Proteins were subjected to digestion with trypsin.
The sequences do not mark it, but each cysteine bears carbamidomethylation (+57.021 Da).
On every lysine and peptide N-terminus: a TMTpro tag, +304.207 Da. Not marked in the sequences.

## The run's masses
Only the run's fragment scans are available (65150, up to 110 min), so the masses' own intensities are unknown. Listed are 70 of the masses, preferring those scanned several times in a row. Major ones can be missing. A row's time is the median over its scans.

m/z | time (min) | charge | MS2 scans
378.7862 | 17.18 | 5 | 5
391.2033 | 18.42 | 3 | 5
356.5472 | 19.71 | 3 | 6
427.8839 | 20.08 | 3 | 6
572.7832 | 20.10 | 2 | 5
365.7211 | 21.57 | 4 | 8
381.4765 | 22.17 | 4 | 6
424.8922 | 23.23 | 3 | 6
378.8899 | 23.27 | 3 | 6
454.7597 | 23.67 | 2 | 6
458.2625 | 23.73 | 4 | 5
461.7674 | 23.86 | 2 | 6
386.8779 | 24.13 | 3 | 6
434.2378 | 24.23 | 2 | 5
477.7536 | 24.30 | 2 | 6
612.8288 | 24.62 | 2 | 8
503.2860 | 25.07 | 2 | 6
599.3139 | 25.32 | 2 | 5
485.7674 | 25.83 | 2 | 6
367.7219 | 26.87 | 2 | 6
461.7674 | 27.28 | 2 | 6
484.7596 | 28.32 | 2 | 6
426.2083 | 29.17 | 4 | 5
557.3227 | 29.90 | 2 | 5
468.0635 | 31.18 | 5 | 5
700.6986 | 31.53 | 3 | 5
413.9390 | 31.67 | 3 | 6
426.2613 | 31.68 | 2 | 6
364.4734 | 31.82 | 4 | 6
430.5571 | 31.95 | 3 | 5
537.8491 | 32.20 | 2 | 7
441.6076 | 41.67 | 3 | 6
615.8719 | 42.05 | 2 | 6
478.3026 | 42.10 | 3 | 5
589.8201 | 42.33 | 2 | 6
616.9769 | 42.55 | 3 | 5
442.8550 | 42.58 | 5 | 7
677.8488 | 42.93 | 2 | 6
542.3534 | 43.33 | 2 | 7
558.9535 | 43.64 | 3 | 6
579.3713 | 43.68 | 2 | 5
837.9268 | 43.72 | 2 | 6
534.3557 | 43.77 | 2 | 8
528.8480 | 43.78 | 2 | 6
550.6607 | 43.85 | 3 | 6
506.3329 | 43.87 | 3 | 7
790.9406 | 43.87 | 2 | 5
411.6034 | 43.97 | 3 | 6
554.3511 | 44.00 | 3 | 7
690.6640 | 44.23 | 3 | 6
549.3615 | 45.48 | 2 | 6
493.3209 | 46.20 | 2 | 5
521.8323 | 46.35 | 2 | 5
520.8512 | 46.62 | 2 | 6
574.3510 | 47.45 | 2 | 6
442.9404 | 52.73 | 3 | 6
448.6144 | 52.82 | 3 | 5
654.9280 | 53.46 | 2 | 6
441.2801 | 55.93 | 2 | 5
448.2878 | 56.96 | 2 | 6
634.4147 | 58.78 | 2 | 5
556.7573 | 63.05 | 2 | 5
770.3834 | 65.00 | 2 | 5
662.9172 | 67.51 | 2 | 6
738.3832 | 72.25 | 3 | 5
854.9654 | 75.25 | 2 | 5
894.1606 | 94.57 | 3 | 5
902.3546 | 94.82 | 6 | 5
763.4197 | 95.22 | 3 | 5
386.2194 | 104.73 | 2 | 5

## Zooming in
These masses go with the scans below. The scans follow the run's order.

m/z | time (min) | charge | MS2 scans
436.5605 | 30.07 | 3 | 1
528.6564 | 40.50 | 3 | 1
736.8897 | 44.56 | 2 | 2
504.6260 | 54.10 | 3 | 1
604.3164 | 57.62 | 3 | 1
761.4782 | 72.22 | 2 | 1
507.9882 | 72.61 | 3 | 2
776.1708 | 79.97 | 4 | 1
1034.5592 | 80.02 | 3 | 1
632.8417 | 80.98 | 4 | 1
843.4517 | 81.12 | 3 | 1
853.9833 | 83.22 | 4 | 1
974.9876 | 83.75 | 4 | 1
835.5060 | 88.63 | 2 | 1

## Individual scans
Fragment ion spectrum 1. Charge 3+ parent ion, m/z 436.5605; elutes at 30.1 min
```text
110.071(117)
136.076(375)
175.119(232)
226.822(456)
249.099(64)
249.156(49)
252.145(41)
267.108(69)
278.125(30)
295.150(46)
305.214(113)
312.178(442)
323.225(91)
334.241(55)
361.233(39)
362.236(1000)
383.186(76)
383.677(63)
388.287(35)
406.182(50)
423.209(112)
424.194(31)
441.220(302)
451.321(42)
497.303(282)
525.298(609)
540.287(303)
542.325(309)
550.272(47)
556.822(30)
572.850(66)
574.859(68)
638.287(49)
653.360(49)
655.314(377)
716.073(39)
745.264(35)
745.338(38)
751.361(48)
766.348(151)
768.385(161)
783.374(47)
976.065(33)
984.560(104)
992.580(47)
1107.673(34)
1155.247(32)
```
Suggested sequence: GYQDVEHR
Match confidence: 99%
Ion assignments: imm. H 110.071, imm. Y 136.076, y1 175.119, internal-EH-H2O 249.099, internal-EH 267.108, y2-NH3 295.150, intact tag 305.214, y2 312.178, a1 334.241, b1 362.236, y6-H2O(2+) 383.186, y6-NH3(2+) 383.677, y3-H2O 423.209, y3-NH3 424.194, y3 441.220, a2 497.303, b2 525.298, y4 540.287, y5-NH3 638.287, b3 653.360, y5 655.314, b4-NH3 751.361, y6-NH3 766.348, b4 768.385, y6 783.374

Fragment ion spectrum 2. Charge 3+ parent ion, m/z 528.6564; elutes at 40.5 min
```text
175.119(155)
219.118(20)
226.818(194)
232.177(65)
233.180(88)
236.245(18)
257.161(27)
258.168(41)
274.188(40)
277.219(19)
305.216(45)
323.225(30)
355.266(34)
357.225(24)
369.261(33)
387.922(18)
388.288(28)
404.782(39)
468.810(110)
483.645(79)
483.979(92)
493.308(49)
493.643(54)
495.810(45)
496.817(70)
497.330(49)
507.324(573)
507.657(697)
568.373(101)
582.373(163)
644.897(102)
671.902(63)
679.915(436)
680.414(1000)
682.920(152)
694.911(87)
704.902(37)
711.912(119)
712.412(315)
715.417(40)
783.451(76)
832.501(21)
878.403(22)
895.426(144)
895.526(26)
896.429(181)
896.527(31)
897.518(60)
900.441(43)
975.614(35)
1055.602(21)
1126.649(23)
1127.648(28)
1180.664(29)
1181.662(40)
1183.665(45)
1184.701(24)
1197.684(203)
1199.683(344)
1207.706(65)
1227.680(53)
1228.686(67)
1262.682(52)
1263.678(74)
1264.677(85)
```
Suggested sequence: KAQLNM(+15.99)VR
Match confidence: 90%
Ion assignments: y1 175.119, y2-NH3 257.161, y2 274.188, intact tag 305.216, y3-CH4SO 357.225, b1(2+) 369.261, b2(2+) 404.782, b3(2+) 468.810, prec-CH4SO(3+) 507.324, prec-CH4SO(3+)+i 507.657, b5(2+) 582.373, y6-CH4SO 712.412, y7-CH4SO 783.451

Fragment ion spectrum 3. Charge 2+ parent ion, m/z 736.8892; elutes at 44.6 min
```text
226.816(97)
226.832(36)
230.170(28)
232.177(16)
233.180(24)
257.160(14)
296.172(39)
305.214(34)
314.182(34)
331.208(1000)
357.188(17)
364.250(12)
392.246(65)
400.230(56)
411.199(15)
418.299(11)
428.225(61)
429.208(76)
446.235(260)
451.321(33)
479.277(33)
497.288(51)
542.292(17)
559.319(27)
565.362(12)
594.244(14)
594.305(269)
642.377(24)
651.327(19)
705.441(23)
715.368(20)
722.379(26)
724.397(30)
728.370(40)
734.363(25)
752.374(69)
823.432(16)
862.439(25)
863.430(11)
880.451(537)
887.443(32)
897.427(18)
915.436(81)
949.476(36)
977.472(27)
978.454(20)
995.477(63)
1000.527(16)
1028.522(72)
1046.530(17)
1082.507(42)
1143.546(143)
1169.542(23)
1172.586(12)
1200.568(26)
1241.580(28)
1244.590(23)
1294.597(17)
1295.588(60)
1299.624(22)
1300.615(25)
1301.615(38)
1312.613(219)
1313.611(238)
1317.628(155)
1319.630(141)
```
Suggested sequence: SSNGTYLN(+0.98)GVR
Match confidence: 65%
Other candidates: SSN(+0.98)GTYLNGVR (prob. 30%)
The doubt is over which residue is modified.
Ion assignments for the leading candidate: y2-NH3 257.160, intact tag 305.214, y3-NH3 314.182, y3 331.208, a1 364.250, b1 392.246, y4-H2O 428.225, y4-NH3 429.208, y4 446.235, b2 479.277, y5-NH3 542.292, y5 559.319, y6 722.379, prec-NH3(2+) 728.370, b5-NH3 734.363, y7 823.432, y8-H2O 862.439, y8-NH3 863.430, y8 880.451, b6-NH3 897.427, y9-NH3 977.472

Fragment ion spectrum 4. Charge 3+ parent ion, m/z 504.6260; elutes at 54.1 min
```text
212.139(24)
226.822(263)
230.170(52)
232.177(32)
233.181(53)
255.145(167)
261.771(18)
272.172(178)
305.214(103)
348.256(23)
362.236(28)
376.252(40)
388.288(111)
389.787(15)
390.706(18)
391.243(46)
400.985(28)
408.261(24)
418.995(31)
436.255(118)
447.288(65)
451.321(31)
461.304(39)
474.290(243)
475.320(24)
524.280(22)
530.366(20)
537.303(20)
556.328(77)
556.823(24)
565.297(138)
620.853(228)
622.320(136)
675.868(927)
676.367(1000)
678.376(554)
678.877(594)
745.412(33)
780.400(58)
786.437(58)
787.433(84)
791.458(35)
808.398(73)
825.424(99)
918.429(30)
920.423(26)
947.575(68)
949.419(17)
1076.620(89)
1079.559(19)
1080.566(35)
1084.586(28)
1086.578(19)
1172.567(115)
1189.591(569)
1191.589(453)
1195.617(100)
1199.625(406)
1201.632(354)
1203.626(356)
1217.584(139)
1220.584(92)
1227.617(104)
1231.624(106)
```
Suggested sequence: MEGWKPR
Match confidence: 99%
Ion assignments: y2-NH3 255.145, y2 272.172, intact tag 305.214, a1 408.261, b1 436.255, y5(2+) 474.290, a2 537.303, b2 565.297, b5(2+) 620.853, b3 622.320, a4 780.400, b4 808.398, y5 947.575, y6 1076.620

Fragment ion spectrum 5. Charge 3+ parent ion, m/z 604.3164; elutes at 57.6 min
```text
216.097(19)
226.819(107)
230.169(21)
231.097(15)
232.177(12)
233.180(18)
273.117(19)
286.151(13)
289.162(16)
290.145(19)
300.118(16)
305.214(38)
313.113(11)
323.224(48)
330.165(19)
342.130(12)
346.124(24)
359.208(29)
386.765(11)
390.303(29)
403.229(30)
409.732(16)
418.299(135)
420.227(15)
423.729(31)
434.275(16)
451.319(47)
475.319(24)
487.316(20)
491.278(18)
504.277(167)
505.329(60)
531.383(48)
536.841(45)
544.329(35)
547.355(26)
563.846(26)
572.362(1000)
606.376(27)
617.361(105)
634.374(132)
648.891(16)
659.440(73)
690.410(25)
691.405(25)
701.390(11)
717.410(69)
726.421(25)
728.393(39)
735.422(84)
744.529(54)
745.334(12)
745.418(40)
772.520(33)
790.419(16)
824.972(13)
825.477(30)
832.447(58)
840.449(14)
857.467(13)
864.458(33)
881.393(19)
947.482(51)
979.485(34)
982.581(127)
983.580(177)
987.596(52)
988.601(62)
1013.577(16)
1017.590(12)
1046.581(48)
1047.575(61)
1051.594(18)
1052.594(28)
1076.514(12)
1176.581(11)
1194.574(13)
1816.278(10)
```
Suggested sequence: LSETEDSQITLDR
Match confidence: 99%
Ion assignments: y2-NH3 273.117, y2 290.145, intact tag 305.214, internal-TLD 330.165, internal-TED 346.124, a1 390.303, y3 403.229, b1 418.299, b2-H2O 487.316, y4 504.277, b2 505.329, a3 606.376, y5 617.361, b3 634.374, b4-H2O 717.410, y6-NH3 728.393, b4 735.422, y6 745.418, y7 832.447, b5 864.458, y8 947.482, b6 979.485, y9 1076.514, b8-H2O 1176.581, b8 1194.574

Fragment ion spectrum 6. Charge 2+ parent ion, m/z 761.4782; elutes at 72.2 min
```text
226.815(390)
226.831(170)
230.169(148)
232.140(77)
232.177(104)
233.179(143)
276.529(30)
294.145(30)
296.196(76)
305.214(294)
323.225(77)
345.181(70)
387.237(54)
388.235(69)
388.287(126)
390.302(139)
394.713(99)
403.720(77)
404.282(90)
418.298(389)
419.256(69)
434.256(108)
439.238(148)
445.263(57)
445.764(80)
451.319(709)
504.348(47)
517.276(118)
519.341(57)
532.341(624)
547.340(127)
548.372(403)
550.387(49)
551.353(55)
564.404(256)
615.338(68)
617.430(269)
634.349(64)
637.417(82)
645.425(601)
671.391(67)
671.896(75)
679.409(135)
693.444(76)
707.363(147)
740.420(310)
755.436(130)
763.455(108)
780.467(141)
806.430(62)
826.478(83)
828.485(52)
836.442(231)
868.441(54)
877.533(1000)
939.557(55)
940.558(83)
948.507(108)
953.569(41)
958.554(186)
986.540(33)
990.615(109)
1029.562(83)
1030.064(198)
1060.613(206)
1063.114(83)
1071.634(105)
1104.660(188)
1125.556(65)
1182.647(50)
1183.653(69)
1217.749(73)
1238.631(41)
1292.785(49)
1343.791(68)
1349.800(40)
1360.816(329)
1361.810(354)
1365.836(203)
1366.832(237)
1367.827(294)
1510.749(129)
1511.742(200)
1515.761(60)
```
Suggested sequence: LNLPSEIK
Match confidence: 50%
Other candidates: LNIPSEIK (prob. 50%)
The I/L forms fit the peaks equally well.
Ion assignments for the leading candidate: intact tag 305.214, a1 390.302, b1 418.298, y1 451.319, a2 504.348, b2 532.341, y2 564.404, a3 617.430, b3 645.425, y3 693.444, y4-NH3 763.455, y5 877.533, b6 958.554, y6 990.615, b7 1071.634, y7 1104.660
Another precursor seems to contribute: NVFKNEIAPVVVEGR, 3+, precursor 760.45. Ions: y2 232.140, y7 755.436, y8 826.478, y9 939.557, y11 1182.647

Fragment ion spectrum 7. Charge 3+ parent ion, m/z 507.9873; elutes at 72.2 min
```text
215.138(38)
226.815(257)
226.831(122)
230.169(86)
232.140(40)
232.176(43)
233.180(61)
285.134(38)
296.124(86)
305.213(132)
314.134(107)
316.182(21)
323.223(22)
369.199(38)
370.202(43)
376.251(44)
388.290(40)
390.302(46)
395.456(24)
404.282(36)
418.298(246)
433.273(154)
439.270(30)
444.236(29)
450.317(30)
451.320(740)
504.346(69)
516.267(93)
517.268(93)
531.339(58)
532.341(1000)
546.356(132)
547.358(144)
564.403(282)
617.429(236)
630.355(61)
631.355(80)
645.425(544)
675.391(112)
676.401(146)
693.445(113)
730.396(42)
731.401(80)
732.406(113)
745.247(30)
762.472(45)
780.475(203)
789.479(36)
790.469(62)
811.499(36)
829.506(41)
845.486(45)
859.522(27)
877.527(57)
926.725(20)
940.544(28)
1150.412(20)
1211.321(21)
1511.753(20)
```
Suggested sequence: LNLPSEIK
Match confidence: 50%
Other candidates: LNIPSEIK (prob. 50%)
The I/L forms fit the peaks equally well.
Ion assignments for the leading candidate: internal-PSE-H2O 296.124, intact tag 305.213, internal-PSE 314.134, a1 390.302, b1 418.298, y5(2+) 439.270, y1 451.320, a2 504.346, b2 532.341, y2 564.403, a3 617.429, b3 645.425, y3 693.445, y4-H2O 762.472, y4 780.475, b5-H2O 811.499, b5 829.506, y5-H2O 859.522, y5 877.527, b6-H2O 940.544
Another precursor seems to contribute: AGIELTLFHGR, 3+, precursor 506.63. Ions: y2 232.140, y3 369.199, b2 433.273, y4 516.267, b3 546.356, y6 730.396

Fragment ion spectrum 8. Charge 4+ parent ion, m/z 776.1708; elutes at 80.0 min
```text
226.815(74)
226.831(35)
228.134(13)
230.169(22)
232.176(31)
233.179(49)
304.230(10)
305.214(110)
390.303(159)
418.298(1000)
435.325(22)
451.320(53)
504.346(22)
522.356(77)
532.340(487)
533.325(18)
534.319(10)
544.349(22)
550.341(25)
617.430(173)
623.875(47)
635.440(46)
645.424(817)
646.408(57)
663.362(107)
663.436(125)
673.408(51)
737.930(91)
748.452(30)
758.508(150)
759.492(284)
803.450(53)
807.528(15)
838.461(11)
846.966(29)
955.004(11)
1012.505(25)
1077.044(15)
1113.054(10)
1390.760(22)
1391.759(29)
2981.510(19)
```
Suggested sequence: SKGFAFVEMSTDDEAATAIAK
Match confidence: 90%
Ion assignments: intact tag 305.214, y1 451.320, y2-H2O 504.346, y2 522.356, b5(2+) 550.341, y3-H2O 617.430, b6(2+) 623.875, y3 635.440, b7(2+) 673.408, b8(2+) 737.930, b9(2+) 803.450, y5 807.528, b10-NH3(2+) 838.461, b10(2+) 846.966, b12(2+) 955.004, b14(2+) 1077.044

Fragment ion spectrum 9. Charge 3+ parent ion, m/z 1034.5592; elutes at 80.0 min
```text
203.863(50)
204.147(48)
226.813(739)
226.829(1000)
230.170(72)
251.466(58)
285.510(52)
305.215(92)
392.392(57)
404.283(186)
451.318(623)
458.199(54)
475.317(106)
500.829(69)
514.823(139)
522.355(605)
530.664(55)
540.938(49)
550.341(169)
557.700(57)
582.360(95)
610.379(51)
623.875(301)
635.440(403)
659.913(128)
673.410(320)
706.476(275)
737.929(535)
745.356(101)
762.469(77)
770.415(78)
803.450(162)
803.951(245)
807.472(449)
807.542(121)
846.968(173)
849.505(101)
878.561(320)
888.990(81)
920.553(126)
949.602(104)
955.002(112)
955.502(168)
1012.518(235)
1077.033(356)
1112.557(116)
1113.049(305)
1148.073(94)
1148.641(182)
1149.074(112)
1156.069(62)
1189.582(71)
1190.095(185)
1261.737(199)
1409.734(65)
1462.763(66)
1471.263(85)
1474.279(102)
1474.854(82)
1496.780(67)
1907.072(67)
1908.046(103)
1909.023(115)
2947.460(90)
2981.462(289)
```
The same neutral mass as scan 8, in a different charge state and at about the same time. The peaks in common include scan 8's b8(2+), b9(2+), b10(2+), b12(2+), b14(2+), y1, y2 and y3.
Suggested sequence: SKGFAFVEMSTDDEAATAIAK
Match confidence: 99%
Ion assignments: intact tag 305.215, y1 451.318, b4(2+) 514.823, y2 522.355, b5(2+) 550.341, b6(2+) 623.875, y3 635.440, b7(2+) 673.410, y4 706.476, b8(2+) 737.929, b9(2+) 803.450, b9(2+)+i 803.951, b10(2+) 846.968, y6 878.561, y7 949.602, b12(2+) 955.002, b12(2+)+i 955.502, b13(2+) 1012.518, b14(2+) 1077.033, b15(2+) 1112.557, b15(2+)+i 1113.049, b16(2+) 1148.073, b17-H2O(2+) 1189.582, b17-NH3(2+) 1190.095, y11 1409.734, b8 1474.854, y12 1496.780

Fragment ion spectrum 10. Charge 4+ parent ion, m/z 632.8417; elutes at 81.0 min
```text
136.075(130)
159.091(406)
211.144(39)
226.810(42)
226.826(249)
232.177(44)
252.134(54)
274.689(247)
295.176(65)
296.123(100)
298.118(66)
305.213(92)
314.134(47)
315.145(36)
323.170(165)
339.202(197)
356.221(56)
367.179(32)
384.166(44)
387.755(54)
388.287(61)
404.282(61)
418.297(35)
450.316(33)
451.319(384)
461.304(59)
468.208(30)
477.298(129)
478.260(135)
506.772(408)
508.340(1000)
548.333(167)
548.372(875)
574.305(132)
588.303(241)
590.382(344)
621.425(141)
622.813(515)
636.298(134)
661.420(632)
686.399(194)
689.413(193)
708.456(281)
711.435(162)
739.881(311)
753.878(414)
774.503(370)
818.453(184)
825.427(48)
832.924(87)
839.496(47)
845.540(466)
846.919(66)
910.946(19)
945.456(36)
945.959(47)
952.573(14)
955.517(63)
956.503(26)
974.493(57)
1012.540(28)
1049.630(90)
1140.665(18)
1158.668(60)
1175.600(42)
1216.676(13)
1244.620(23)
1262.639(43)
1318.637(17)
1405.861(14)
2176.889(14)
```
Suggested sequence: GVIDEHGYSPFWQSLGK
Match confidence: 98%
Ion assignments: imm. Y 136.075, imm. W 159.091, intact tag 305.213, internal-WQ 315.145, y1 451.319, b2 461.304, b6(2+) 478.260, b7(2+) 506.772, y2 508.340, b8(2+) 588.303, y3 621.425, b9-H2O(2+) 622.813, b4 689.413, y4 708.456, b11(2+) 753.878, b5 818.453, b12(2+) 846.919, b13(2+) 910.946, b14-H2O(2+) 945.456, b14-NH3(2+) 945.959, b6 955.517, b7 1012.540, b8 1175.600, b9-H2O 1244.620, b9 1262.639
Another precursor seems to contribute: VGSILAPSEPGPAPLQYPK, 4+, precursor 633.12. Ions: b3 548.333, y2 548.372, b4 661.420, y3 711.435, b5 774.503, y4 839.496, b6 845.540, y5 952.573, y6 1049.630, b9 1158.668

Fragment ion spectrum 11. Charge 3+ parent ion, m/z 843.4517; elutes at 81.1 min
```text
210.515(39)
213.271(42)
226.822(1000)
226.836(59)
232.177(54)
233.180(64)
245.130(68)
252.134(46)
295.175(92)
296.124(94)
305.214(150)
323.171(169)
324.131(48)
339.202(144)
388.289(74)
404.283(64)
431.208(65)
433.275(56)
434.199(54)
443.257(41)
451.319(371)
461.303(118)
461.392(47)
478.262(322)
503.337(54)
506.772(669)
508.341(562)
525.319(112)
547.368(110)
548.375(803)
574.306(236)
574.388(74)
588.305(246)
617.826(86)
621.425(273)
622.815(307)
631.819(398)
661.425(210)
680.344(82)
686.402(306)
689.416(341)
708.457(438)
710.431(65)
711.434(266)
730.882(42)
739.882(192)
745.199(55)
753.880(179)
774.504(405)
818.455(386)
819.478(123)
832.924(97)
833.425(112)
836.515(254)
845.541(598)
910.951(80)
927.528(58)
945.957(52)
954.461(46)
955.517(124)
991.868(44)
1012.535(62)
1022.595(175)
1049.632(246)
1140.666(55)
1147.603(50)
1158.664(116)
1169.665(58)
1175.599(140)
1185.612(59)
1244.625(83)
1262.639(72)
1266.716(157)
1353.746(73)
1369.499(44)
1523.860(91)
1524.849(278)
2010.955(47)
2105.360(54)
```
Same neutral mass as scan 10, in a different charge state and at about the same time. Recurring here: scan 10's b8(2+), b9, b11(2+), b13(2+), y1, y2, y3 and y4.
Suggested sequence: GVIDEHGYSPFWQSLGK
Match confidence: 98%
Ion assignments: internal-PF 245.130, intact tag 305.214, internal-EHG 324.131, internal-PFW 431.208, y1 451.319, b2 461.303, b6(2+) 478.262, b7(2+) 506.772, y2 508.341, b3 574.388, b8(2+) 588.305, y3 621.425, b9-H2O(2+) 622.815, b9(2+) 631.819, b10(2+) 680.344, b4 689.416, y4 708.457, b11(2+) 753.880, b5 818.455, y5 836.515, b13(2+) 910.951, b14-NH3(2+) 945.957, b14(2+) 954.461, b6 955.517, b7 1012.535, y6 1022.595, a8 1147.603, y7 1169.665, b8 1175.599, b9-H2O 1244.625, b9 1262.639, y8 1266.716, y9 1353.746
Another precursor seems to contribute: VGSILAPSEPGPAPLQYPK, 3+, precursor 843.82. Ions: y2 548.375, y3 711.434, b5 774.504, b6 845.541, y6 1049.632, b9 1158.664

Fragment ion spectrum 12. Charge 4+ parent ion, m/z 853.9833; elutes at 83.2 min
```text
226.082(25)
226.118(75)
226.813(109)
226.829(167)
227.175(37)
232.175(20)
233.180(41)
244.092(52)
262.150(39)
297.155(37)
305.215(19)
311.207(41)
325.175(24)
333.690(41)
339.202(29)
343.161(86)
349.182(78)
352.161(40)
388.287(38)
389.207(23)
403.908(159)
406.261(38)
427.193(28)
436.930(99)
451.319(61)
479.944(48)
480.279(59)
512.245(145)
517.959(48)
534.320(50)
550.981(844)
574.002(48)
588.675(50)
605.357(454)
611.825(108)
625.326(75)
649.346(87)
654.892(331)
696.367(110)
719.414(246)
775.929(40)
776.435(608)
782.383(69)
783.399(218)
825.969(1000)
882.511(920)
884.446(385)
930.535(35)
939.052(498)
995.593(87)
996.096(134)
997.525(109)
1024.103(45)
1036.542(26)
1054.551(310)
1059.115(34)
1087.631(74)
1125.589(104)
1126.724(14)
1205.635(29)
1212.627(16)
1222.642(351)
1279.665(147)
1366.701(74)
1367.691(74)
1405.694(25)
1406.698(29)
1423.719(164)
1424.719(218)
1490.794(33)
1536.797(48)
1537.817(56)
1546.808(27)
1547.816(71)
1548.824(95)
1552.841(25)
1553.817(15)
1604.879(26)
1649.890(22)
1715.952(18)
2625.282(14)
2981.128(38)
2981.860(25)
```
Suggested sequence: TQDQKVENVIIIGSGPAGLTSAIYSSR
Match confidence: 90%
Ion assignments: internal-GPA 226.118, internal-II 227.175, internal-QD 244.092, y2 262.150, intact tag 305.215, internal-PAGL 339.202, internal-VEN 343.161, y3 349.182, b1 406.261, y4 512.245, b2 534.320, b5(2+) 605.357, y12(2+) 611.825, y5 625.326, b3 649.346, b6(2+) 654.892, y6 696.367, b7(2+) 719.414, b8(2+) 776.435, y7 783.399, b9(2+) 825.969, b10(2+) 882.511, y8 884.446, b11-NH3(2+) 930.535, b11(2+) 939.052, b12(2+) 995.593, b12(2+)+i 996.096, y9 997.525, b13(2+) 1024.103, y10-H2O 1036.542, y10 1054.551, b14-NH3(2+) 1059.115, y11 1125.589, y12 1222.642, y13 1279.665, y14 1366.701, y15-H2O 1405.694, y15-NH3 1406.698, y15 1423.719, y15+i 1424.719, y16 1536.797, y17 1649.890

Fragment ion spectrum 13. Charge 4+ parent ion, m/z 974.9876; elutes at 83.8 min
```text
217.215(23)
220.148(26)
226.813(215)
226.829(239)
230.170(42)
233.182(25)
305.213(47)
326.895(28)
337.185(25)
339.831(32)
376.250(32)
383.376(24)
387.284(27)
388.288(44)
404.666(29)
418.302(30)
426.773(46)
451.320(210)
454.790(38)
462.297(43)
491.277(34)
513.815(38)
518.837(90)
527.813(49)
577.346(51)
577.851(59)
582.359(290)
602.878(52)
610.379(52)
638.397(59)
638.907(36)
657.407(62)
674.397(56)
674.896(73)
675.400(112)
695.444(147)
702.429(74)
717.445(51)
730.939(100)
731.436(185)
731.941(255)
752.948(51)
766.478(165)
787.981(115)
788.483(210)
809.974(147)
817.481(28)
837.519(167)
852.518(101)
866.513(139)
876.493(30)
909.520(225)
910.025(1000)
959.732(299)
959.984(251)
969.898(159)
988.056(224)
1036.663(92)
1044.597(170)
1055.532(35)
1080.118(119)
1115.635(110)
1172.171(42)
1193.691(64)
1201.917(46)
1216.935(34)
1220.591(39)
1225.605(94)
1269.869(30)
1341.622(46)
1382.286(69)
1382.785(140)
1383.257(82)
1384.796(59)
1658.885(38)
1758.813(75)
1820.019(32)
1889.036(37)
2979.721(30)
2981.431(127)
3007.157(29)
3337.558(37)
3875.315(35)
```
Suggested sequence: unassigned

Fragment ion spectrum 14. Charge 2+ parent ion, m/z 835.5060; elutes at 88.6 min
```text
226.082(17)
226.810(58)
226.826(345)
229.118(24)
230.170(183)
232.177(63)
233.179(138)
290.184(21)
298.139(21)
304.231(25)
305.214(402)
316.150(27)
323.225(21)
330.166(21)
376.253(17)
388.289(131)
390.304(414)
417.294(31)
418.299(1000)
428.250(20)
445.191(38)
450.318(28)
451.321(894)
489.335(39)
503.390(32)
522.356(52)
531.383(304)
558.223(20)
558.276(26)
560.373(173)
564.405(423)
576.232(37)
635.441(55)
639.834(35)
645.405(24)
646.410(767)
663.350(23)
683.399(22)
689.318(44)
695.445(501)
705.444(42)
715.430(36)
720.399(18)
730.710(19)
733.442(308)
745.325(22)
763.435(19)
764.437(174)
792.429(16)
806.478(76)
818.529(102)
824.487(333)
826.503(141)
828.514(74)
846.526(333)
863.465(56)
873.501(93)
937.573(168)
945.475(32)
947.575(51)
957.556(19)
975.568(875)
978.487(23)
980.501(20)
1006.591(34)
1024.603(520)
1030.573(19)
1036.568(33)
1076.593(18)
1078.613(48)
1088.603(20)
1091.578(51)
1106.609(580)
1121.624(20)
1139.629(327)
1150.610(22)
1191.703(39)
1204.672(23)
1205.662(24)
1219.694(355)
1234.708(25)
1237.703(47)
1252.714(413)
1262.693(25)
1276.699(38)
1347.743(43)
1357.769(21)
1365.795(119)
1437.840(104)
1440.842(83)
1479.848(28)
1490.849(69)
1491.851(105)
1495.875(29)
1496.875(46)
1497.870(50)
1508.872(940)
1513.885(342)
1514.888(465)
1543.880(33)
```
Suggested sequence: IIDSLEMLK
Match confidence: 99%
Ion assignments: internal-ID 229.118, internal-IDS-H2O 298.139, intact tag 305.214, internal-IDS 316.150, internal-SLE 330.166, a1 390.304, b1 418.299, internal-DSLE 445.191, y1 451.321, a2 503.390, b2 531.383, y2 564.405, b3 646.410, y3 695.445, a4 705.444, b4-H2O 715.430, b4 733.442, y4-H2O 806.478, a5 818.529, y4 824.487, prec-H2O(2+) 826.503, b5-H2O 828.514, b5 846.526, y5 937.573, a6 947.575, b6-H2O 957.556, b6 975.568, y6-H2O 1006.591, y6 1024.603, a7 1078.613, b7-H2O 1088.603, b7 1106.609, y7-H2O 1121.624, y7 1139.629, a8 1191.703, b8 1219.694, y8-H2O 1234.708, y8 1252.714

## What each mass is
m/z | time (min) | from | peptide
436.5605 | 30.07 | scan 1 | GYQDVEHR
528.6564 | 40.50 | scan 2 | KAQLNM(+15.99)VR
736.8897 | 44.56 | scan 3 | SSNGTYLN(+0.98)GVR (site uncertain)
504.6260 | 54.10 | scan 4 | MEGWKPR
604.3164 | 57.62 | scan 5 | LSETEDSQITLDR
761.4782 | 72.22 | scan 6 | LNLPSEIK (I or L uncertain)
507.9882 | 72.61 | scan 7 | LNLPSEIK (I or L uncertain)
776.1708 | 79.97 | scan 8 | SKGFAFVEMSTDDEAATAIAK
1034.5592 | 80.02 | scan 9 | SKGFAFVEMSTDDEAATAIAK
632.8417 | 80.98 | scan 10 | GVIDEHGYSPFWQSLGK
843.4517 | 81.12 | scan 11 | GVIDEHGYSPFWQSLGK
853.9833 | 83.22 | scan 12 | TQDQKVENVIIIGSGPAGLTSAIYSSR
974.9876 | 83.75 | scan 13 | unknown
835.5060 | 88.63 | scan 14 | IIDSLEMLK